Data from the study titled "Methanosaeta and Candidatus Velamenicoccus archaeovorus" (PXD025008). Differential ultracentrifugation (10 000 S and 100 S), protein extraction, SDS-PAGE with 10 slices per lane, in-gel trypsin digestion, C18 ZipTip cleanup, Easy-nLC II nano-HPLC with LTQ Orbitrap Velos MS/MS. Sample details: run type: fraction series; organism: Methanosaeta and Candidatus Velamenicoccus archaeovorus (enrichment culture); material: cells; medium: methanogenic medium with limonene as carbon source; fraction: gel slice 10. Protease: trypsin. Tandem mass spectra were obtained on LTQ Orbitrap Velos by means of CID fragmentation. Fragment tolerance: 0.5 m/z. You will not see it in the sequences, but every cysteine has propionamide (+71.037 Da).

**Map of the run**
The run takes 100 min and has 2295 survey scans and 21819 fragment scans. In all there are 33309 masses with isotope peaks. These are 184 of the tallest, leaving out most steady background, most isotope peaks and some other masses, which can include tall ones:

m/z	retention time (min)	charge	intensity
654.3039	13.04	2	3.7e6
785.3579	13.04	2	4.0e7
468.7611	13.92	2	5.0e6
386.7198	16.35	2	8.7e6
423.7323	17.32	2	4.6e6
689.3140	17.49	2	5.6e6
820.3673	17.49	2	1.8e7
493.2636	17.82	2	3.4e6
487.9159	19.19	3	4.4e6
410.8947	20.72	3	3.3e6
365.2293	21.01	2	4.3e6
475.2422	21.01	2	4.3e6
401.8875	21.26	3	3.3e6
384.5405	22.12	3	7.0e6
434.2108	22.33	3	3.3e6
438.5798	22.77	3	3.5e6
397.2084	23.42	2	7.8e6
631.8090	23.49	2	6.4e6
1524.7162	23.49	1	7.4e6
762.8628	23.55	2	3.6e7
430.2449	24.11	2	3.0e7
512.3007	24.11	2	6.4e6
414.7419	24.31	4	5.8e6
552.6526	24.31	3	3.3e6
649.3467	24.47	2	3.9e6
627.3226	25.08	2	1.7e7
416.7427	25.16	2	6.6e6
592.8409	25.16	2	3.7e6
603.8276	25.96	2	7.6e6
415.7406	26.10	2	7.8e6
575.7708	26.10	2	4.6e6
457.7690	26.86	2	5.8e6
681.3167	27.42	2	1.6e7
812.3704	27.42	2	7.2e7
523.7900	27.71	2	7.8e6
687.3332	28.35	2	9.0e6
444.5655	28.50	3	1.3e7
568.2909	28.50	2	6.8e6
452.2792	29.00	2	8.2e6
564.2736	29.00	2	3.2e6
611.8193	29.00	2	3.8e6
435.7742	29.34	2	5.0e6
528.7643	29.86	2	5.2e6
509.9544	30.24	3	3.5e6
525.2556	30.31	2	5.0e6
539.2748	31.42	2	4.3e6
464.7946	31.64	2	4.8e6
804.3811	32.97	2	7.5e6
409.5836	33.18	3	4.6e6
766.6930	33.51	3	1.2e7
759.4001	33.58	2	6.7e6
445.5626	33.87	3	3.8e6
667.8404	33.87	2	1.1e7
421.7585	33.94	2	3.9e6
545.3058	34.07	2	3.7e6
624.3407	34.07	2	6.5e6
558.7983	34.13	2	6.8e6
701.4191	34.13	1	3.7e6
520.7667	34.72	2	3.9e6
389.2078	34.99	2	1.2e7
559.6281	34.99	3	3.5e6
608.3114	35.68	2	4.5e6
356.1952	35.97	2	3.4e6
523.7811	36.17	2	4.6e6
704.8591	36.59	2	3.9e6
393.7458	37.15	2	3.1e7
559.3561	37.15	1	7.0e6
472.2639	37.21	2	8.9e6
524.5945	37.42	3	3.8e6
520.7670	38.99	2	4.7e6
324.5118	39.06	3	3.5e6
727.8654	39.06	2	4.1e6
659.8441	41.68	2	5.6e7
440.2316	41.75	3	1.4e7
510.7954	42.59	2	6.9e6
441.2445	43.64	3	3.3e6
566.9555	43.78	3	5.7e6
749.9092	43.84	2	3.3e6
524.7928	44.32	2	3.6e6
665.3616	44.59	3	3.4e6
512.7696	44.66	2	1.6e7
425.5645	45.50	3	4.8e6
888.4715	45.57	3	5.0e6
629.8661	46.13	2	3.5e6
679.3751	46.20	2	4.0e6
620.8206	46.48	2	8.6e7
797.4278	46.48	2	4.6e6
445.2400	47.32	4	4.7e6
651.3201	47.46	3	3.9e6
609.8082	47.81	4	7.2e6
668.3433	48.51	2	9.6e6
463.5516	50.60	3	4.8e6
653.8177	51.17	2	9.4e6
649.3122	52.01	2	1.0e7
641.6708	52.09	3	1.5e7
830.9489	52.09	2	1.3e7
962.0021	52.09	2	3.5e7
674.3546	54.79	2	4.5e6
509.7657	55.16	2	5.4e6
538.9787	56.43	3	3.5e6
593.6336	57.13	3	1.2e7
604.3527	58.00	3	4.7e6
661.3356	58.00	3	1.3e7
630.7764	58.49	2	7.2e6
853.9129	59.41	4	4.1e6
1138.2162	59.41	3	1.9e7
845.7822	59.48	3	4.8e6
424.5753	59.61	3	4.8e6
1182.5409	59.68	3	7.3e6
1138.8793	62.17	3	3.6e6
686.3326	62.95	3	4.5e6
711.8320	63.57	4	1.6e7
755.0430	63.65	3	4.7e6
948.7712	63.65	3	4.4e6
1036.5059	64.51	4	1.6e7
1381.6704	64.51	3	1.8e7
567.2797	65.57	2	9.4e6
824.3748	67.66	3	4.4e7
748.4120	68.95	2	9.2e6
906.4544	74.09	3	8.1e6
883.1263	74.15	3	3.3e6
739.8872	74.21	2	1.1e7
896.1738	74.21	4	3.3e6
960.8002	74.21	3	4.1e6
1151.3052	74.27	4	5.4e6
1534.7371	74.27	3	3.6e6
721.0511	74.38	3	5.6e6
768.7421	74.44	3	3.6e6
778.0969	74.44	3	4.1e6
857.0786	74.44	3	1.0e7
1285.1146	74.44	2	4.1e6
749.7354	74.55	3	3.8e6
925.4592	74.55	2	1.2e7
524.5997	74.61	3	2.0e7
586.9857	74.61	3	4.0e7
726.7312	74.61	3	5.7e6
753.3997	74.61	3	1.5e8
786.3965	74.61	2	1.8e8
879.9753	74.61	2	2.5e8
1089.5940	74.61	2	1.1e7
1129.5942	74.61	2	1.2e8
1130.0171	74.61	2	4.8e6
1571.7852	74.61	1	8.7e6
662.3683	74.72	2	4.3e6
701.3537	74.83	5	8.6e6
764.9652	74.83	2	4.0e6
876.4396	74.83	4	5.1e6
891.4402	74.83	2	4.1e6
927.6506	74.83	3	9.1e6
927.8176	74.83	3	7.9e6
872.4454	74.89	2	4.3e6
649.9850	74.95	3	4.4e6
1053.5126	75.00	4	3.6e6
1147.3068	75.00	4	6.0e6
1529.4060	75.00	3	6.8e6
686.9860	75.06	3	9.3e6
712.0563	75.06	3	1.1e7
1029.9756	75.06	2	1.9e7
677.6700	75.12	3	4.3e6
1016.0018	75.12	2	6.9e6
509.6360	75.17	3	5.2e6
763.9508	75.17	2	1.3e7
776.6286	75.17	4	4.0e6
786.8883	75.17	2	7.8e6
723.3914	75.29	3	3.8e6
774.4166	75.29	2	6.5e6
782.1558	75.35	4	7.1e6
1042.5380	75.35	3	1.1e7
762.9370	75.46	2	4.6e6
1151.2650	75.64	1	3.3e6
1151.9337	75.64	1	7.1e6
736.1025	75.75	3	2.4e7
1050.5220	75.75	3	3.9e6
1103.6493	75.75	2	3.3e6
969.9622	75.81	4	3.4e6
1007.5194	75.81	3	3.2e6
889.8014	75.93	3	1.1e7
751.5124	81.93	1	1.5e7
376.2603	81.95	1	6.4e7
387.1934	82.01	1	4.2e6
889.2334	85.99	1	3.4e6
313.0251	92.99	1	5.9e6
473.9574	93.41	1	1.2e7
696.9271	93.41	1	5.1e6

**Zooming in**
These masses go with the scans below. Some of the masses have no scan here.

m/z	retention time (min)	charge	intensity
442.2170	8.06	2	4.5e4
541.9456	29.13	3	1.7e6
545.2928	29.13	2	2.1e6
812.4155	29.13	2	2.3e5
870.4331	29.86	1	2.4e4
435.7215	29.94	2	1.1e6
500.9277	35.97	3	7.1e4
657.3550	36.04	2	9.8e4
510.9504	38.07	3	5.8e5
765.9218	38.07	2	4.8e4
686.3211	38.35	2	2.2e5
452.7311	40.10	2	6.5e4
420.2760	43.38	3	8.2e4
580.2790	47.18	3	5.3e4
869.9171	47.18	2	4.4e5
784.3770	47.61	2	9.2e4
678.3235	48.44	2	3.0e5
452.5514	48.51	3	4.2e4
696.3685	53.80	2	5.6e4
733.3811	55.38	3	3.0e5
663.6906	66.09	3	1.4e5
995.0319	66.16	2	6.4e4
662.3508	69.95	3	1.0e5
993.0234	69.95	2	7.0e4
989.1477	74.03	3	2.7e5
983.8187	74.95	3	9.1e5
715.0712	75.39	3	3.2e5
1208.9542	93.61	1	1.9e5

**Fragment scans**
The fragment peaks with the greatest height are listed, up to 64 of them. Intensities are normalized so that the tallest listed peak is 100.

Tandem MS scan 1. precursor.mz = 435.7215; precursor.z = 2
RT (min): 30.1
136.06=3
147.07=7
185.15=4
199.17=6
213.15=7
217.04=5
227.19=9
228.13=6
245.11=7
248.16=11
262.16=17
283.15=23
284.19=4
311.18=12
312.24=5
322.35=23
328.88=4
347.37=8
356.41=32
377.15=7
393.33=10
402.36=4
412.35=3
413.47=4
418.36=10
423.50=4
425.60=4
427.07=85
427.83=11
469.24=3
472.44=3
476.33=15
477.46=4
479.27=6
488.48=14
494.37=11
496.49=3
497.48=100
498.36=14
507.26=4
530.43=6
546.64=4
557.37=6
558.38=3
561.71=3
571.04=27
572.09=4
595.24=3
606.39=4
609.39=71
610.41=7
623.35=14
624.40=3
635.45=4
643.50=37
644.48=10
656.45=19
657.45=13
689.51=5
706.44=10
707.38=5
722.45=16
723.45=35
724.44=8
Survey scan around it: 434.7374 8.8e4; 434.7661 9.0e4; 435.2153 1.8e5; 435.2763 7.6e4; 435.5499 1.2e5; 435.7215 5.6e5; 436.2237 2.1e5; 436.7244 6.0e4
Marked peaks: y2 +TK (248.16), y3 +V (347.37), y4 +F (494.37), y5 +D (609.39), y6 +N (723.45), b2 +FN (262.16), b3 +D (377.15), b5 +FV (623.35), y4-H2O (476.33), b2-NH3 (245.11), b4-NH3 (507.26), b5-NH3 (606.39), y6-NH3 or b6-H2O (706.44), parent-H2O++ (427.07), y4-H2O iso1 (477.46), y5 iso1 (610.41), b5 iso1 (624.40)
Rank 1: FNDFVTK (confidence 0.99)

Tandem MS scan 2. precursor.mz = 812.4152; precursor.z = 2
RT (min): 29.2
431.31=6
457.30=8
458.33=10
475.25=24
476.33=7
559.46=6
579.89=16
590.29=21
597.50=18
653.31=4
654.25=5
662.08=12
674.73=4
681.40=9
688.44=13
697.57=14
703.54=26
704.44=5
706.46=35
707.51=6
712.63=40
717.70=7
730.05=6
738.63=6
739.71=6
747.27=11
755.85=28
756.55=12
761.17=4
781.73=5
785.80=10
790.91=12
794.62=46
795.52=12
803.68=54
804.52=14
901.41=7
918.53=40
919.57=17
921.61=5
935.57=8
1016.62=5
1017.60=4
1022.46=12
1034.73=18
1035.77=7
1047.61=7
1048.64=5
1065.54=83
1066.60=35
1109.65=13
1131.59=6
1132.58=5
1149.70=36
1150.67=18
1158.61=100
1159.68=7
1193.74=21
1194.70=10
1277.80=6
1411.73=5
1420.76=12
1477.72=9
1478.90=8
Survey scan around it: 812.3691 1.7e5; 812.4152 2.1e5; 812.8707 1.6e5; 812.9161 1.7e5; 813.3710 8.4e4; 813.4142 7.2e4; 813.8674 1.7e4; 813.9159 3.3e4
Marked peaks: y4 (475.25), y5 +D (590.29), y6 +I (703.54), y8 +NT (918.53), y9 +F (1065.54), y10 +K (1193.74), y10++ (597.50), y11++ +E (662.08), y12++ +T (712.63), y13++ +S (755.85), b4 (431.31), b5 +K (559.46), b6 +F (706.46), b8 +NT (921.61), b9 +I (1034.73), b10 +D (1149.70), b11 +Q (1277.80), b13 +AE (1477.72), y4-H2O (457.30), y4-NH3 (458.33), y8-NH3 (901.41), y9-H2O (1047.61), b6-H2O (688.44), b9-H2O (1016.62), b10-H2O (1131.59), parent-H2O++ (803.68), y4 iso1 (476.33), y6 iso1 (704.44), b6 iso1 (707.51), y8 iso1 (919.57), b9 iso1 (1035.77), y9 iso1 (1066.60), b10 iso1 (1150.67), y10 iso1 (1194.70), b13 iso1 (1478.90)
Rank 1: ISTEKFNTIDQAEK (confidence 0.99)

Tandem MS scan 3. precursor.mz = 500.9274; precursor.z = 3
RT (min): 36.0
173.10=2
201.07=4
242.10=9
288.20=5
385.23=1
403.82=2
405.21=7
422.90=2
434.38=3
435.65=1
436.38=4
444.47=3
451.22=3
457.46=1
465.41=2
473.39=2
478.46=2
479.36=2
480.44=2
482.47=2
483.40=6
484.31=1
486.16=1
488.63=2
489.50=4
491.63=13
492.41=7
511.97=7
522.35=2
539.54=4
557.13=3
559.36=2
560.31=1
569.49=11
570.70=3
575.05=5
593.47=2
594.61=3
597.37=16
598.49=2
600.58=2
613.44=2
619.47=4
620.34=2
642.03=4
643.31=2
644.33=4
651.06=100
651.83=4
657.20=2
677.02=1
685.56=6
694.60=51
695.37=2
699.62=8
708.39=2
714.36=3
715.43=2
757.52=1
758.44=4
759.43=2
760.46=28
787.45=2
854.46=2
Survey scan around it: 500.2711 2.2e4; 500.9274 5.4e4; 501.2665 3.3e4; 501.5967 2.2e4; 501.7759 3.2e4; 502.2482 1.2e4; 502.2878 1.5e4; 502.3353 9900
Marked peaks: y2 +IR (288.20), y3 +Y (451.22), y4 +A (522.35), y5 +A (593.47), y6 +D (708.39), y9++ +SKV (511.97), y10++ +D (569.49), y11++ +Y (651.06), y12++ +S (694.60), b2 +IS (201.07), a2 (173.10)
Rank 1: ISYDSKVDAAYIR (confidence 0.99)

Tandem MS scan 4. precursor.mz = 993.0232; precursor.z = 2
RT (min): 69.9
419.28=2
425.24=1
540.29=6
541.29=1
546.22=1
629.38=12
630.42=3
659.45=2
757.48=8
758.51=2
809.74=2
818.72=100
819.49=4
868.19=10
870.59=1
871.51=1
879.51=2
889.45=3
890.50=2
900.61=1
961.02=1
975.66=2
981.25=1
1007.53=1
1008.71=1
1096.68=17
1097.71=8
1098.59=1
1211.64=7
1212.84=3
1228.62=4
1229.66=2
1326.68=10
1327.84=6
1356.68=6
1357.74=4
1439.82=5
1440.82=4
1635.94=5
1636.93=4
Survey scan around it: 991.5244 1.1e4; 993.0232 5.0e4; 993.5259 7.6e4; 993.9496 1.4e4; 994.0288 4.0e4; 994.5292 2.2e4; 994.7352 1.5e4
Marked peaks: y5 (629.38), y6 +Q (757.48), y7 +I (870.59), y9 +PE (1096.68), y10 +D (1211.64), y11 +D (1326.68), y12 +I (1439.82), y14 +PV (1635.94), y14++ (818.72), y15++ +V (868.19), b8 (889.45), b11 +PEI (1228.62), b12 +Q (1356.68), y5 iso1 (630.42), y6 iso1 (758.51), b8 iso1 (890.50), y9 iso1 (1097.71), b11 iso1 (1229.66), y11 iso1 (1327.84), b12 iso1 (1357.74), y12 iso1 (1440.82), y14 iso1 (1636.93)
Rank 1: SYVPVIDDPEIQPIMLR (confidence 0.99)

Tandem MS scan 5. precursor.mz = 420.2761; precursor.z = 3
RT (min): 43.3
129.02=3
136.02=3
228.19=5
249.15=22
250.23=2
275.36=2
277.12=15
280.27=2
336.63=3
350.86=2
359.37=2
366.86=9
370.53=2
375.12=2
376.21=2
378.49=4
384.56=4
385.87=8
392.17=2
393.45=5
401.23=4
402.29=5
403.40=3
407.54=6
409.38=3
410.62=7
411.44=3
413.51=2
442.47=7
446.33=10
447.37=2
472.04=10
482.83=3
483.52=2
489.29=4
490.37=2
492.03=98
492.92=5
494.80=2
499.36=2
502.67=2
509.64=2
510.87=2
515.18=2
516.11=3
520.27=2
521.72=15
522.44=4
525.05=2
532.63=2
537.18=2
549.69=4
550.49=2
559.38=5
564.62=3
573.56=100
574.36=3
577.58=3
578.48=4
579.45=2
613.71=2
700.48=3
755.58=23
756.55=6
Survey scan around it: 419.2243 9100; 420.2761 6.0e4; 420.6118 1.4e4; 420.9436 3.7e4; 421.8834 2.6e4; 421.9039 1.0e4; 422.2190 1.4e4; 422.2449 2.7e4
Marked peaks: y4 (446.33), y5 +L (559.38), y5++ (280.27), y7 +PV (755.58), y7++ (378.49), y9++ +VK (492.03), y10++ +Y (573.56), b2 +IY (277.12), b3 +V (376.21), b6 +KPV (700.48), b6++ (350.86), a2 (249.15), imm Y (136.02), y4 iso1 (447.37), y7 iso1 (756.55)
Rank 1: IYVKPVLSVLK (confidence 0.99)

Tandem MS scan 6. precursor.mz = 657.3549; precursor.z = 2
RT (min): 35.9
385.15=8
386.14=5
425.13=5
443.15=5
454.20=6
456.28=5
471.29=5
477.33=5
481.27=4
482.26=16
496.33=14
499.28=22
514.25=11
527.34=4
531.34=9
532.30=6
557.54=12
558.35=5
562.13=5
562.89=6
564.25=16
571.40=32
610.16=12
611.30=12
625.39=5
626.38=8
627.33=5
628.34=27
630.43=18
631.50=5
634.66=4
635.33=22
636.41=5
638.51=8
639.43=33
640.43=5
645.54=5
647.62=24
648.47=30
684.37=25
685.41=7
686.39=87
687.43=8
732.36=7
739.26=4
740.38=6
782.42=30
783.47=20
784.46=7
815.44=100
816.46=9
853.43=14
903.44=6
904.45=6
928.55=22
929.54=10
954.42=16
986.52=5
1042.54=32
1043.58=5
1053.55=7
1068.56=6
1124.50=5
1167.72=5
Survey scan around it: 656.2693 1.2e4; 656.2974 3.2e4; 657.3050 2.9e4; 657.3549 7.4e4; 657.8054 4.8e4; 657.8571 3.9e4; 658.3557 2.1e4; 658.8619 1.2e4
Marked peaks: y6 (686.39), y7 +E (815.44), y8 +I (928.55), y9 +N (1042.54), y10++ +V (571.40), b5 (499.28), b6 +E (628.34), b10 (1068.56), b5-H2O (481.27), b5-NH3 (482.26), b6-NH3 (611.30), a5 (471.29), parent-H2O++ (648.47), y6 iso1 (687.43), y7 iso1 (816.46), y8 iso1 (929.54), y9 iso1 (1043.58)
Rank 1: TAVNIEPETIAR (confidence 0.99)

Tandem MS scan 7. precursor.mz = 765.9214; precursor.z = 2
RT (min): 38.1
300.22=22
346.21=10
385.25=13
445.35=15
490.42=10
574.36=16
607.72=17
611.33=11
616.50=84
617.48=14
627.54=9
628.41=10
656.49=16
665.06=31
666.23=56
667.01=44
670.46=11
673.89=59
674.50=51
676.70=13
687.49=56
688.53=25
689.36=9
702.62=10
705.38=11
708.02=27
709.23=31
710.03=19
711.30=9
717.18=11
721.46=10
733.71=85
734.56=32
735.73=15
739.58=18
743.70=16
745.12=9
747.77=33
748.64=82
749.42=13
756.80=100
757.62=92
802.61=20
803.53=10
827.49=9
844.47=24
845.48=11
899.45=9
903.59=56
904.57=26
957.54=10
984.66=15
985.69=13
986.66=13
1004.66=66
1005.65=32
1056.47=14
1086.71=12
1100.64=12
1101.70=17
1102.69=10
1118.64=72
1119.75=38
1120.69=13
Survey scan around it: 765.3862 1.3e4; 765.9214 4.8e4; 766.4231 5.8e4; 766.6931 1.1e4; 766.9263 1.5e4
Marked peaks: y3 +AKK (346.21), y4 +V (445.35), y5 +E (574.36), y6 +L (687.49), y7 +D (802.61), y8 +T (903.59), y9 +T (1004.66), y10 +N (1118.64), y11++ +L (616.50), y12++ +D (673.89), b3 +LAD (300.22), b6 +LNT (628.41), b8 +TD (844.47), b9 +L (957.54), b10 +E (1086.71), y6-NH3 (670.46), y10-H2O (1100.64), b6-NH3 (611.33), b8-NH3 (827.49), a4 (385.25), parent-H2O++ (756.80), y6 iso1 (688.53), y7 iso1 (803.53), b8 iso1 (845.48), y8 iso1 (904.57), y9 iso1 (1005.65), y10 iso1 (1119.75)
Rank 1: LADLNTTDLEVAKK (confidence 0.99)

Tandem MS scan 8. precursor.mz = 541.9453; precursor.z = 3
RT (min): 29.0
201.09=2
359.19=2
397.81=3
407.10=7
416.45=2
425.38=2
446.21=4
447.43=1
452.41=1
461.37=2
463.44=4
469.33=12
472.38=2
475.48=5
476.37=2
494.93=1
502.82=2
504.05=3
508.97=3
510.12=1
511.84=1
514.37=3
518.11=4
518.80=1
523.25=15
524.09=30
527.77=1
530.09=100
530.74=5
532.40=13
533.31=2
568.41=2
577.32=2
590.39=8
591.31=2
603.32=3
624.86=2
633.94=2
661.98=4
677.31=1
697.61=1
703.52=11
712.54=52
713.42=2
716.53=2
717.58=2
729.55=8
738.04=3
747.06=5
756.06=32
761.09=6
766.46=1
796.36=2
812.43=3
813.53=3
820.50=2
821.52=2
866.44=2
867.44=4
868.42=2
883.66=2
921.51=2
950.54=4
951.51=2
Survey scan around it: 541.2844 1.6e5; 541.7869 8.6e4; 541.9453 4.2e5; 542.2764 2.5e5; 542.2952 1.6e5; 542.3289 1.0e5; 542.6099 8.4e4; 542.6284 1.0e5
Same neutral mass as scan 2, at another charge and at about the same time. The peaks in common include scan 2's y5, y6, y11++, y12++ and y13++.
Marked peaks: y5 (590.39), y6 +I (703.52), y11++ (661.98), y12++ +T (712.54), y13++ +S (756.06), b2 +IS (201.09), b9++ (518.11), b9-H2O++ (508.97), y5 iso1 (591.31)
Rank 1: ISTEKFNTIDQAEK (confidence 0.99)

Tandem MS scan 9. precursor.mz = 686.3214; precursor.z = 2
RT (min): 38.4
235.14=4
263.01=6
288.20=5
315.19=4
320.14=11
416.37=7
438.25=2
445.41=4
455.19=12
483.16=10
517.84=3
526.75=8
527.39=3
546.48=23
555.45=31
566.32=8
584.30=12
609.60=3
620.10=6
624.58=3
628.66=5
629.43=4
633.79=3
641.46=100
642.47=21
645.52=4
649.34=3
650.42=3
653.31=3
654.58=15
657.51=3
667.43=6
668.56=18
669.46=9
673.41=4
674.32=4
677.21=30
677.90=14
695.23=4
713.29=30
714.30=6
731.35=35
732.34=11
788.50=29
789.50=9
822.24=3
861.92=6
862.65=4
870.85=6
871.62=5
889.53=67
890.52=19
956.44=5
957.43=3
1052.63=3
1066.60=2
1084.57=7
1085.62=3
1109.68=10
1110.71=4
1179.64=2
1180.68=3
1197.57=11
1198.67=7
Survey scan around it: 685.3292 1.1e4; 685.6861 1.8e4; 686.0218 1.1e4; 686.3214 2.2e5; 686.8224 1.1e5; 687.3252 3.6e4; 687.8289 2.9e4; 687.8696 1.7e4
Marked peaks: y2 +IR (288.20), y3 +Q (416.37), y5 +PQ (641.46), y6 +M(+15.99) (788.50), y7 +T (889.53), y7++ (445.41), y8 +Y (1052.63), y9 +G (1109.68), y9++ (555.45), b3 +DFG (320.14), b4 +Y (483.16), b5 +T (584.30), b6 +M(+15.99) (731.35), b8 +PQ (956.44), b9 +Q (1084.57), b10 +I (1197.57), y4-NH3 (527.39), y9-H2O++ (546.48), b5-H2O (566.32), b6-H2O (713.29), b9-H2O (1066.60), b10-H2O (1179.64), a2 (235.14), a4 (455.19), parent-H2O++ (677.21), y5 iso1 (642.47), b6-H2O iso1 (714.30), b6 iso1 (732.34), y6 iso1 (789.50), y7 iso1 (890.52), b8 iso1 (957.43), b9 iso1 (1085.62), y9 iso1 (1110.71), b10 iso1 (1198.67)
Rank 1: DFGYTM(+15.99)PQQIR (confidence 0.99)

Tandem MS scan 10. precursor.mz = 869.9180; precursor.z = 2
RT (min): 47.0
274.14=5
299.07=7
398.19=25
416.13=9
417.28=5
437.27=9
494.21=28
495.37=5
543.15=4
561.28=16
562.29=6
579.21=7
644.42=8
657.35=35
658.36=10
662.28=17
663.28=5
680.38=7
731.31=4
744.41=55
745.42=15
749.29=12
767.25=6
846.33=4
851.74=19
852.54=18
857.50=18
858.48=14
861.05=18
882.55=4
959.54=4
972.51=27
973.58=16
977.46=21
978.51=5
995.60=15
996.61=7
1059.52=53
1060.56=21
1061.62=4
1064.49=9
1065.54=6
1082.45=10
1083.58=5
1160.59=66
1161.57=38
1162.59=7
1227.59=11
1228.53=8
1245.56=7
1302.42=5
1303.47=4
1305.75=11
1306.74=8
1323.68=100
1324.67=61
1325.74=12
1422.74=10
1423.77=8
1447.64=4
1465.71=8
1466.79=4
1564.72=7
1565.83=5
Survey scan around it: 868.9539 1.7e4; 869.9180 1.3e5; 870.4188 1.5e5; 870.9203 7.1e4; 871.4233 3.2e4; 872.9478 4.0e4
Marked peaks: y2 +VR (274.14), y3 +Y (437.27), y4 +G (494.21), y5 +Y (657.35), y6 +S (744.41), y7 +L (857.50), y8 +D (972.51), y9 +S (1059.52), y10 +T (1160.59), y11 +Y (1323.68), y12 +V (1422.74), b5 (416.13), b6 +Y (579.21), b7 +T (680.38), b8 +S (767.25), b9 +D (882.55), b10 +L (995.60), b11 +S (1082.45), b12 +Y (1245.56), b14 +GY (1465.71), b15 +V (1564.72), b4-H2O (299.07), b5-H2O (398.19), b6-H2O (561.28), b8-H2O (749.29), b10-H2O (977.46), b11-H2O (1064.49), b12-H2O (1227.59), b14-H2O (1447.64), b7-H2O or y11++ (662.28), parent-H2O++ (861.05), y4 iso1 (495.37), y5 iso1 (658.36), y6 iso1 (745.42), y8 iso1 (973.58), b10 iso1 (996.61), y9 iso1 (1060.56), b11 iso1 (1083.58), y10 iso1 (1161.57), b12-H2O iso1 (1228.53), y11 iso1 (1324.67), y12 iso1 (1423.77), b14 iso1 (1466.79), b15 iso1 (1565.83)
Rank 1: SGATVYTSDLSYGYVR (confidence 0.99)

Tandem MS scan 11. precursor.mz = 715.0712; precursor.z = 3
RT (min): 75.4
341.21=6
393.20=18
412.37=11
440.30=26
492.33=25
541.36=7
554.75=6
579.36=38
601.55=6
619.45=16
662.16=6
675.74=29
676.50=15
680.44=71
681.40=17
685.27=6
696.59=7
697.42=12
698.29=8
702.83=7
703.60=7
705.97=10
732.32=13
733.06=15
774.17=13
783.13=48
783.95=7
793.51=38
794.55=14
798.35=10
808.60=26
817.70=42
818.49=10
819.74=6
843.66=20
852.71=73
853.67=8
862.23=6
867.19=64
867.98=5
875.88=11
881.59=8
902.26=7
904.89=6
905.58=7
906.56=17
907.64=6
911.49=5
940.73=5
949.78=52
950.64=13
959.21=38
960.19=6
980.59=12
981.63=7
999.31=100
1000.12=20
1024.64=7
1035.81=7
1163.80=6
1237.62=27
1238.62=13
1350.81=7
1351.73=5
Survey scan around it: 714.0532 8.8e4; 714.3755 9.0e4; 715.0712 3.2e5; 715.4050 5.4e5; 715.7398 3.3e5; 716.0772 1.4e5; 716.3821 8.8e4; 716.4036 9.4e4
Marked peaks: y3 +FVK (393.20), y4 +V (492.33), y5 +S (579.36), y6 +T (680.44), y7 +L (793.51), y8 +I (906.56), y11 +GAE (1163.80), y17++ (852.71), y18++ +V (902.26), y19++ +N (959.21), b3 +LLN (341.21), b4 +V (440.30), b9 (881.59), b10 +V (980.59), b12++ +GA (554.75), b13 +E (1237.62), b13++ (619.45), b14 +I (1350.81), b14++ (675.74), b16++ +LT (783.13), b18++ +SV (875.88), b19++ +F (949.78), b20++ +V (999.31), y17-H2O++ (843.66), b16-H2O++ (774.17), b17-H2O++ (817.70), b18-H2O++ (867.19), a4 (412.37), b15++ or y14++ (732.32), y7 iso1 (794.55), y8 iso1 (907.64), b10 iso1 (981.63), b13 iso1 (1238.62), b14 iso1 (1351.73)
Rank 1: LLNVPSGEAVGAEILTSVFVK (confidence 0.99)

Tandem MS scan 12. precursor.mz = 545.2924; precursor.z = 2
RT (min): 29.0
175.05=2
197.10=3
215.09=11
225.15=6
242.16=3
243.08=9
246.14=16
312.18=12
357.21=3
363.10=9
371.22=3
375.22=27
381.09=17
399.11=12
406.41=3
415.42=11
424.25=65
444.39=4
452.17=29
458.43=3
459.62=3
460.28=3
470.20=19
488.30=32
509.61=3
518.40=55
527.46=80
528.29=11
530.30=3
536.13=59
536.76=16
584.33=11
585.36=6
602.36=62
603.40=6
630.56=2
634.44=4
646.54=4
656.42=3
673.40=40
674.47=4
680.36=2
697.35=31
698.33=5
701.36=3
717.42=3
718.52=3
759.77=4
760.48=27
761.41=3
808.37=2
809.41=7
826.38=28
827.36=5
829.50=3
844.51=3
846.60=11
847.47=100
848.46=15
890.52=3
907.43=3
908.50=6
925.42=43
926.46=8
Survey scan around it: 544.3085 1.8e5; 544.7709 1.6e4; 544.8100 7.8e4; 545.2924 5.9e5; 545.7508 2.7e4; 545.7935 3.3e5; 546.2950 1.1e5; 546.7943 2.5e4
Marked peaks: y2 +VK (246.14), y3 +E (375.22), y4 +L (488.30), y5 +N (602.36), y6 +A (673.40), y7 +S (760.48), y8 +S (847.47), y8++ (424.25), b2 +EI (243.08), b8 (844.51), y3-H2O (357.21), y6-NH3 (656.42), y8-H2O (829.50), y8-H2O++ (415.42), b2-H2O (225.15), b3-H2O (312.18), b4-H2O (399.11), b5-H2O (470.20), b7-H2O (697.35), b8-H2O (826.38), b9-H2O (925.42), a2 (215.09), a5 (460.28), y5-H2O or b6-H2O (584.33), parent-H2O++ (536.13), y5 iso1 (603.40), y6 iso1 (674.47), y7 iso1 (761.41), y8 iso1 (848.46)
Rank 1: EISSANLEVK (confidence 0.99)

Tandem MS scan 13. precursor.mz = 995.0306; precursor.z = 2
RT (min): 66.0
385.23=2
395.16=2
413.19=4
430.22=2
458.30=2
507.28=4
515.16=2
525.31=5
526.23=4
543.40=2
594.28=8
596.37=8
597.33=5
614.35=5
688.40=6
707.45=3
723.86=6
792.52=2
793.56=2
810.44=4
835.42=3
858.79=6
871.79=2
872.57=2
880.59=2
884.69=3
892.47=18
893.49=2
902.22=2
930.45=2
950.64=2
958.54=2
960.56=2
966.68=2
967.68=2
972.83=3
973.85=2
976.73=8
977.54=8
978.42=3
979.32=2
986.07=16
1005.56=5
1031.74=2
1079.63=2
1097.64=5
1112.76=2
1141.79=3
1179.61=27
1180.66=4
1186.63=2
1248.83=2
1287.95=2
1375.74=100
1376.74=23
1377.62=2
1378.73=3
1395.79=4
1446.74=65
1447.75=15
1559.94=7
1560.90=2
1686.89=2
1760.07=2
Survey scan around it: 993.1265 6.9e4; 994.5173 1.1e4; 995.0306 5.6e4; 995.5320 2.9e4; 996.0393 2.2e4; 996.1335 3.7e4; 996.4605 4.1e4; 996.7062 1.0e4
Marked peaks: y5 (507.28), y6 +S (594.28), y7 +I (707.45), y8 +Q (835.42), y9 +G (892.47), y10 +I (1005.56), y11 +C (1179.61), y13 +PV (1375.74), y13++ (688.40), y14 +A (1446.74), y14++ (723.86), y15 +I (1559.94), y17++ +SL (880.59), b4 (430.22), b5 +I (543.40), b6 +A (614.35), b8 +PV (810.44), b10 +CI (1097.64), b13 +GQI (1395.79), b16 +SGF (1686.89), b4-NH3 (413.19), b5-H2O (525.31), b6-H2O (596.37), b8-H2O (792.52), b10-H2O (1079.63), b13-NH3 (1378.73), parent-H2O++ (986.07), y9 iso1 (893.49), y11 iso1 (1180.66), y13 iso1 (1376.74), y14 iso1 (1447.75), y15 iso1 (1560.90)
Rank 1: QTSLIAPVCIGQISGFGAR (confidence 0.99)

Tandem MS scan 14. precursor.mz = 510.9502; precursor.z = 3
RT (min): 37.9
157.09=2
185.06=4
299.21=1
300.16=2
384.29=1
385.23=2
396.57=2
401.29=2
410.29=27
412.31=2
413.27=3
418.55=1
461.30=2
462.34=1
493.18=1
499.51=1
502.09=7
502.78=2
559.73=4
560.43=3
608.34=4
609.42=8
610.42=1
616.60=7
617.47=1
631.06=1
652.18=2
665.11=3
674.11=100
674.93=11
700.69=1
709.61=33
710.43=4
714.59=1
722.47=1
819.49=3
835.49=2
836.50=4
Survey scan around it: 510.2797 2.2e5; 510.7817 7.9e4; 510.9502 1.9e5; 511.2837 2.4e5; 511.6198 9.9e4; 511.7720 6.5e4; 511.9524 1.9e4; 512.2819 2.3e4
Marked peaks: y10++ (559.73), y11++ +L (616.60), y12++ +D (674.11), y13++ +A (709.61), b2 +LA (185.06), b4 +DL (413.27)
Rank 1: LADLNTTDLEVAKK (confidence 0.90)

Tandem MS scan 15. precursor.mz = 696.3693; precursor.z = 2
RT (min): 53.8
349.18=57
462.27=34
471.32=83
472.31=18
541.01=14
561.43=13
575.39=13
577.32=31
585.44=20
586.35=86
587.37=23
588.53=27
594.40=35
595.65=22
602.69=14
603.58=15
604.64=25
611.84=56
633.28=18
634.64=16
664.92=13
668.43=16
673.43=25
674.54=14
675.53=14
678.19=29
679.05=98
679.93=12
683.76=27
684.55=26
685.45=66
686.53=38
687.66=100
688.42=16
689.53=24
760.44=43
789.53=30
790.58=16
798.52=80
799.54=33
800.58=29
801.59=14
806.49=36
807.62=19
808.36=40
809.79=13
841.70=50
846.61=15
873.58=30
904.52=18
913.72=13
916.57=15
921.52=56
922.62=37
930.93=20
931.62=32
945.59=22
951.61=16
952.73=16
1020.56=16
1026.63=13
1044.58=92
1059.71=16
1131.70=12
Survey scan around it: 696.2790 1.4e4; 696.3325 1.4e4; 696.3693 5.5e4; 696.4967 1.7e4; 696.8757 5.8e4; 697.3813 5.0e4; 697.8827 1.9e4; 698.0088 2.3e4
Marked peaks: y4 (471.32), y5 +D (586.35), y6 +V (685.45), y7 +L (798.52), y8 +F (945.59), y9 +N (1059.71), b7 (806.49), b8 +D (921.52), y6-NH3 (668.43), b5-NH3 (577.32), b8-NH3 (904.52), b5 or y10++ (594.40), parent-H2O++ (687.66), y4 iso1 (472.31), y5 iso1 (587.37), y6 iso1 (686.53), y7 iso1 (799.54), b7 iso1 (807.62), b8 iso1 (922.62)
Rank 1: FGQNFLVDPNIK (confidence 0.99)

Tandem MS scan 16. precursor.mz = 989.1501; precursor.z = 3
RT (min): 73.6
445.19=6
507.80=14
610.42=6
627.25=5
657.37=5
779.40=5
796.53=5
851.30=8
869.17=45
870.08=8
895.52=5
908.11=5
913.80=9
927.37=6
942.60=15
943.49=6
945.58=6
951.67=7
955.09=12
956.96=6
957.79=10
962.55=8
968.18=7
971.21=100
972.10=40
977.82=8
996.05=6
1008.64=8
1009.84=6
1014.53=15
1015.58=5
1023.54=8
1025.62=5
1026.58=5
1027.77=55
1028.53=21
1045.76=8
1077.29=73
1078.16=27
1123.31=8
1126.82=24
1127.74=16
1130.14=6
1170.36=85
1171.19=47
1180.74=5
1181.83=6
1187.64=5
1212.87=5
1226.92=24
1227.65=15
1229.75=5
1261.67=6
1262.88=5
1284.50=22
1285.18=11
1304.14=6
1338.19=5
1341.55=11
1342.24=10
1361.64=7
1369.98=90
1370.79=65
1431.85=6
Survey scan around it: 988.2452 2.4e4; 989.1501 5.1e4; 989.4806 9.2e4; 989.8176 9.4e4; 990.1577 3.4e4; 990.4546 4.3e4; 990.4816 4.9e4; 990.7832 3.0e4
Marked peaks: y8 (1014.53), y8++ (507.80), y14++ (869.17), y15++ +M(+15.99) (942.60), y16++ +G (971.21), y17++ +I (1027.77), y18++ +V (1077.29), y19++ +V (1126.82), y20++ +S (1170.36), y21++ +I (1226.92), y22++ +D (1284.50), y23++ +N (1341.55), y24++ +G (1369.98), y24+++ (913.80), b6 (627.25), b10 (1025.62), b12 +GM(+15.99) (1229.75), y5-NH3 (657.37), b9-NH3 (895.52), y8 iso1 (1015.58)
Rank 1: NIGNDISVVIGM(+15.99)PSLFYDPENVDERR (confidence 0.90)

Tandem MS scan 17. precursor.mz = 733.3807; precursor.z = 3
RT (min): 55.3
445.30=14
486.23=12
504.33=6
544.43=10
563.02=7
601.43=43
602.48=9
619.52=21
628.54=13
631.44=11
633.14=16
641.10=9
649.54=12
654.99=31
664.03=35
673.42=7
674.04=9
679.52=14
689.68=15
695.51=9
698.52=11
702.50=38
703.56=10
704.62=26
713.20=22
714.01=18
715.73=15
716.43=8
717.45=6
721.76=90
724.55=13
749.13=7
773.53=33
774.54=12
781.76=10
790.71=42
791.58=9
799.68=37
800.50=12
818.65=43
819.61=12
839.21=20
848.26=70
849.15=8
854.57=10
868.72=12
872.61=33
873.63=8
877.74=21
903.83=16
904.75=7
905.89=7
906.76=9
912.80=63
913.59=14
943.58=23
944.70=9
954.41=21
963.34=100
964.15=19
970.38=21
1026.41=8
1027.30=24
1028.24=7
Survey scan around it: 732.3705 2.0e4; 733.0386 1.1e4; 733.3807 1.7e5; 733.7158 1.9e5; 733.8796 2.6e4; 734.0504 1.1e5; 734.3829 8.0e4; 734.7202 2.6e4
Marked peaks: y4 (445.30), y5 +V (544.43), y6 +G (601.43), y7 +T (702.50), y8 +A (773.53), y9 +V (872.61), y10 +A (943.58), y13++ +AHI (633.14), y14++ +I (689.68), y16++ +TT (790.71), y17++ +D (848.26), y18++ +E (912.80), y19++ +T (963.34), b5 (504.33), b12++ (628.54), b13++ +A (664.03), b15++ +VA (749.13), b16++ +T (799.68), b18++ +GV (877.74), b19++ +G (905.89), y9-H2O (854.57), b5-H2O (486.23), b11-H2O++ (563.02), b13-H2O++ (654.99), b14-H2O++ or y21+++ (704.62), y6 iso1 (602.48), y7 iso1 (703.56), y8 iso1 (774.54), y9 iso1 (873.63), y10 iso1 (944.70)
Rank 1: SGETEDTTIAHIAVATGVGQIK (confidence 0.99)

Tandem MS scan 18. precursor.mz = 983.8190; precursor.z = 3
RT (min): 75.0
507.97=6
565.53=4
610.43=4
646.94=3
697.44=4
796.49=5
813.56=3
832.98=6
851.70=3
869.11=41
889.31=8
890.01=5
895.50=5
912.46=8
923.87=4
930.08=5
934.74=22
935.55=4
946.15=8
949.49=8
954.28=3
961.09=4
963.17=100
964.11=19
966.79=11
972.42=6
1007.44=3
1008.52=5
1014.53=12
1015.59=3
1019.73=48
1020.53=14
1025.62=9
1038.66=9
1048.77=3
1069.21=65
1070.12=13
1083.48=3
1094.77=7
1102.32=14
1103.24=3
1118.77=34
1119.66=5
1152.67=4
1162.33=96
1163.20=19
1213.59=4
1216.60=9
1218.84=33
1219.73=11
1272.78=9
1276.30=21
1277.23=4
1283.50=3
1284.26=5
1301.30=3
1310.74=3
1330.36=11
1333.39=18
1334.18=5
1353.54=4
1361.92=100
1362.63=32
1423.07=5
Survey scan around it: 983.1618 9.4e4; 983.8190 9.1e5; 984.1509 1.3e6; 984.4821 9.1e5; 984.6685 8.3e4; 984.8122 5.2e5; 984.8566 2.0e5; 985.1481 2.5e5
Compared with scan 16, this peptide measures about 15.99 Da lighter. Recurring here: that scan's b10, y8 and y14++. Moved by the same mass, divided by the ion's charge: that scan's b12 to 1213.59, y15++ to 934.74, y16++ to 963.17, y17++ to 1019.73, y18++ to 1069.21.
Marked peaks: y8 (1014.53), y14++ (869.11), y15++ +M (934.74), y16++ +G (963.17), y17++ +I (1019.73), y18++ +V (1069.21), y19++ +V (1118.77), y20++ +S (1162.33), y21++ +I (1218.84), y22++ +D (1276.30), y23++ +N (1333.39), y24++ +G (1361.92), y25+++ +I (946.15), b8 (813.56), b9 +V (912.46), b10 +I (1025.62), b12 +GM (1213.59), b13 +P (1310.74), b9-NH3 (895.50), y8 iso1 (1015.59)
Rank 1: NIGNDISVVIGMPSLFYDPENVDERR (confidence 0.99)

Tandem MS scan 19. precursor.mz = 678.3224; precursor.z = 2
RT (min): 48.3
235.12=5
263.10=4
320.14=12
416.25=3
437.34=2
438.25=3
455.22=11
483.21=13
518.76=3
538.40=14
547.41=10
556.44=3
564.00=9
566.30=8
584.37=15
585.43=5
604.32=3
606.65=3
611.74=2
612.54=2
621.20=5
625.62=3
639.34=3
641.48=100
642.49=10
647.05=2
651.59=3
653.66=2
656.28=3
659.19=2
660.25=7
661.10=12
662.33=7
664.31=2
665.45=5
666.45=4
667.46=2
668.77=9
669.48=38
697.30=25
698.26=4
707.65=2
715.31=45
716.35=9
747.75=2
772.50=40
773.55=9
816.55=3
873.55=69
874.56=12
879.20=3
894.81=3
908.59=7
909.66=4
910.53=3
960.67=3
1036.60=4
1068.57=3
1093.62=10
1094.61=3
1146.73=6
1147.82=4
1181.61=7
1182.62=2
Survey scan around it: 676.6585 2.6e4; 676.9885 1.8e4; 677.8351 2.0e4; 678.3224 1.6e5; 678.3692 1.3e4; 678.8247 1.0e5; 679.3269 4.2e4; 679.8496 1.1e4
Relative to scan 9, the neutral mass is about 16.00 Da lighter. Shared peaks include scan 9's b3, b4, b5, y3 and y5. Shifted by that mass: scan 9's b6 to 715.31, b9 to 1068.57, b10 to 1181.61, y6 to 772.50, y7 to 873.55.
Marked peaks: y3 +QIR (416.25), y5 +PQ (641.48), y6 +M (772.50), y7 +T (873.55), y7++ (437.34), y8 +Y (1036.60), y9 +G (1093.62), y9++ (547.41), b2 +DF (263.10), b3 +G (320.14), b4 +Y (483.21), b5 +T (584.37), b6 +M (715.31), b9 +PQQ (1068.57), b10 +I (1181.61), y9-H2O++ (538.40), b5-H2O (566.30), b6-H2O (697.30), a2 (235.12), a4 (455.22), parent-H2O++ (669.48), b5 iso1 (585.43), y5 iso1 (642.49), b6-H2O iso1 (698.26), b6 iso1 (716.35), y6 iso1 (773.55), y7 iso1 (874.56), y9 iso1 (1094.61), b10 iso1 (1182.62)
Rank 1: DFGYTMPQQIR (confidence 0.99)

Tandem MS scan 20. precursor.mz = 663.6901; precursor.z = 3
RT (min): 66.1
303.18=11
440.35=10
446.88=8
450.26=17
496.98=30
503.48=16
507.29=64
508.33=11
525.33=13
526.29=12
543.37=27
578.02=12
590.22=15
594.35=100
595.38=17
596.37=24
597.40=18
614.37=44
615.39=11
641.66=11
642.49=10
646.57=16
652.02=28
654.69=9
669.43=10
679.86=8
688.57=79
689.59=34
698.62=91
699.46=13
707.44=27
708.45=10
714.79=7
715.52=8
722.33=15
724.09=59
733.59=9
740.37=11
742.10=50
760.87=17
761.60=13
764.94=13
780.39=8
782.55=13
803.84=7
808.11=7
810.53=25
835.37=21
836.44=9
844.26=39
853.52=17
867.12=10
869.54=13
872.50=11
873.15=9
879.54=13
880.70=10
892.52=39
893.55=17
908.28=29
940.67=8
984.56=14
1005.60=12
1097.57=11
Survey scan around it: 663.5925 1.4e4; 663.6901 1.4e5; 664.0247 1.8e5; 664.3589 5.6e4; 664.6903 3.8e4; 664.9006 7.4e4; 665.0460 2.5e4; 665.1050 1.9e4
The same neutral mass as scan 13, in a different charge state and at about the same time. Recurring here: scan 13's b10, y5, y6, y7, y9, y10, y13++ and y14++.
Marked peaks: y3 +GAR (303.18), y4 +F (450.26), y5 +G (507.29), y6 +S (594.35), y7 +I (707.44), y9 +GQ (892.52), y9++ (446.88), y10 +I (1005.60), y10++ (503.48), y13++ +PVC (688.57), y14++ +A (724.09), y15++ +I (780.39), b5 (543.37), b6 +A (614.37), b8 +PV (810.53), b9 +C (984.56), b10 +I (1097.57), b11++ +G (578.02), b13++ +QI (698.62), b14++ +S (742.10), b16++ +GF (844.26), b17++ +G (872.50), b18++ +A (908.28), y14-H2O++ (714.79), b5-H2O (525.33), b6-H2O (596.37), b15-H2O++ (761.60), a8 (782.55), y5 iso1 (508.33), y6 iso1 (595.38), b6 iso1 (615.39), y7 iso1 (708.45), y9 iso1 (893.55)
Rank 1: QTSLIAPVCIGQISGFGAR (confidence 0.99)

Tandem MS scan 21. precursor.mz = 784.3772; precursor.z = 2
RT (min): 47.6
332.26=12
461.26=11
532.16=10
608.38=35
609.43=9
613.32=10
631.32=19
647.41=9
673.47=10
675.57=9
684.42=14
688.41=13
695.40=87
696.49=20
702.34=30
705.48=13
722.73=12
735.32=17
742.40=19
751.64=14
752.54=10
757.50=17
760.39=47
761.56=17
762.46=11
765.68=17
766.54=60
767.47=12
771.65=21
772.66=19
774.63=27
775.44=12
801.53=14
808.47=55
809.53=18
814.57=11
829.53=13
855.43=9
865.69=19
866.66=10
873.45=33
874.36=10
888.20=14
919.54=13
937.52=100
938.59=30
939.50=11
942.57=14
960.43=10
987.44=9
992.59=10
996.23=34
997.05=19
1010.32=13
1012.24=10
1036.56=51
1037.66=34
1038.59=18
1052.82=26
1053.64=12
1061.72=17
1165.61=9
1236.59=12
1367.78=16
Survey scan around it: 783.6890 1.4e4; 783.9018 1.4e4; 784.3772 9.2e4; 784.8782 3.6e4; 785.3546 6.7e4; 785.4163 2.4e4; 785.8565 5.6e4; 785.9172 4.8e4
Marked peaks: y3 +GQK (332.26), y4 +E (461.26), y5 +F (608.38), y6 +S (695.40), y7 +L (808.47), y8 +E (937.52), y9 +V (1036.56), y10 +E (1165.61), y12 +SD (1367.78), y12++ (684.42), b5 (532.16), b6 +V (631.32), b7 +E (760.39), b8 +L (873.45), b9 +S (960.43), b11 +FE (1236.59), y8-H2O (919.54), b6-H2O (613.32), b7-H2O (742.40), b8-H2O (855.43), b9-H2O (942.57), y5 iso1 (609.43), y6 iso1 (696.49), b7 iso1 (761.56), y7 iso1 (809.53), b8 iso1 (874.36), y8 iso1 (938.59), y9 iso1 (1037.66)
Rank 1: ISSDEVELSFEGQK (confidence 0.99)

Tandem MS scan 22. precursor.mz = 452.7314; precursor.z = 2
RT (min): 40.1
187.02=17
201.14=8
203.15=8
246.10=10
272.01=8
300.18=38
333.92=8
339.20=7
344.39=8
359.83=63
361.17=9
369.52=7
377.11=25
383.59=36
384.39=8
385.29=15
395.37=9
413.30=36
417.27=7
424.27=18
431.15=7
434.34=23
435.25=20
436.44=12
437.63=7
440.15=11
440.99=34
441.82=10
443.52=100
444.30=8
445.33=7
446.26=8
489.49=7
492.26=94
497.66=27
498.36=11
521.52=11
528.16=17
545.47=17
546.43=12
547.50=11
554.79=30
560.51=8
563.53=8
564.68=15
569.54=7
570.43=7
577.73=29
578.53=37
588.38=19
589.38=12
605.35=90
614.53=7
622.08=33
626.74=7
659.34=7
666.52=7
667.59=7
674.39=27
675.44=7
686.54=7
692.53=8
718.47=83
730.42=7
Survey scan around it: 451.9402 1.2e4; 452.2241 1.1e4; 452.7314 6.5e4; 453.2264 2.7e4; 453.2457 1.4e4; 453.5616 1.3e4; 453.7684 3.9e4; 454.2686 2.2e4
Marked peaks: y2 +AR (246.10), y3 +M (377.11), y4 +D (492.26), y5 +L (605.35), y6 +L (718.47), y6++ (359.83), y7++ +E (424.27), b2 +GE (187.02), b3 +L (300.18), b4 +L (413.30), b5 +D (528.16), b6 +M (659.34), b7 +A (730.42), a4 (385.29), parent-H2O++ (443.52)
Rank 1: GELLDMAR (confidence 0.99)

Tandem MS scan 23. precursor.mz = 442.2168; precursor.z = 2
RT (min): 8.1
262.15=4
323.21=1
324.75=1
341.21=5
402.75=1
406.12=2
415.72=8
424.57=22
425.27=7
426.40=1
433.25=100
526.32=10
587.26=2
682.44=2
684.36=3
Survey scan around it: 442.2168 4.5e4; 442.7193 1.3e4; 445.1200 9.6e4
Marked peaks: y2 +SR (262.15), y3 +Y (425.27), y4 +T (526.32), y6 +GT (684.36), b4-NH3 (341.21), parent-H2O++ (433.25), y3 iso1 (426.40)
Rank 1: QAGTTYSR (confidence 0.99)

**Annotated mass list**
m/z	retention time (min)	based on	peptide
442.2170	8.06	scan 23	QAGTTYSR
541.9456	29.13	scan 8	ISTEKFNTIDQAEK
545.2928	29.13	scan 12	EISSANLEVK
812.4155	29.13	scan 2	ISTEKFNTIDQAEK
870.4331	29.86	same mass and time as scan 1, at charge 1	FNDFVTK
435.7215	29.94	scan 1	FNDFVTK
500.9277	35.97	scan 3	ISYDSKVDAAYIR
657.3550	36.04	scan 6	TAVNIEPETIAR
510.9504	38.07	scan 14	LADLNTTDLEVAKK
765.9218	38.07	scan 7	LADLNTTDLEVAKK
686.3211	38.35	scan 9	DFGYTM(+15.99)PQQIR
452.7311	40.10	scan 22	GELLDMAR
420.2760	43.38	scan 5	IYVKPVLSVLK
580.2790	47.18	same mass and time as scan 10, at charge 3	SGATVYTSDLSYGYVR
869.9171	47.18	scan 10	SGATVYTSDLSYGYVR
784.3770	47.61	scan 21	ISSDEVELSFEGQK
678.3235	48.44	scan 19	DFGYTMPQQIR
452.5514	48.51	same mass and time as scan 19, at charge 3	DFGYTMPQQIR
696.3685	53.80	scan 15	FGQNFLVDPNIK
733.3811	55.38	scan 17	SGETEDTTIAHIAVATGVGQIK
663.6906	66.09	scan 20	QTSLIAPVCIGQISGFGAR
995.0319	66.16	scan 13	QTSLIAPVCIGQISGFGAR
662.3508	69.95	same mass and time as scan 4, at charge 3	SYVPVIDDPEIQPIMLR
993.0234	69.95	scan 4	SYVPVIDDPEIQPIMLR
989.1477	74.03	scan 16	NIGNDISVVIGM(+15.99)PSLFYDPENVDERR
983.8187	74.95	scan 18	NIGNDISVVIGMPSLFYDPENVDERR
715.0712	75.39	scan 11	LLNVPSGEAVGAEILTSVFVK
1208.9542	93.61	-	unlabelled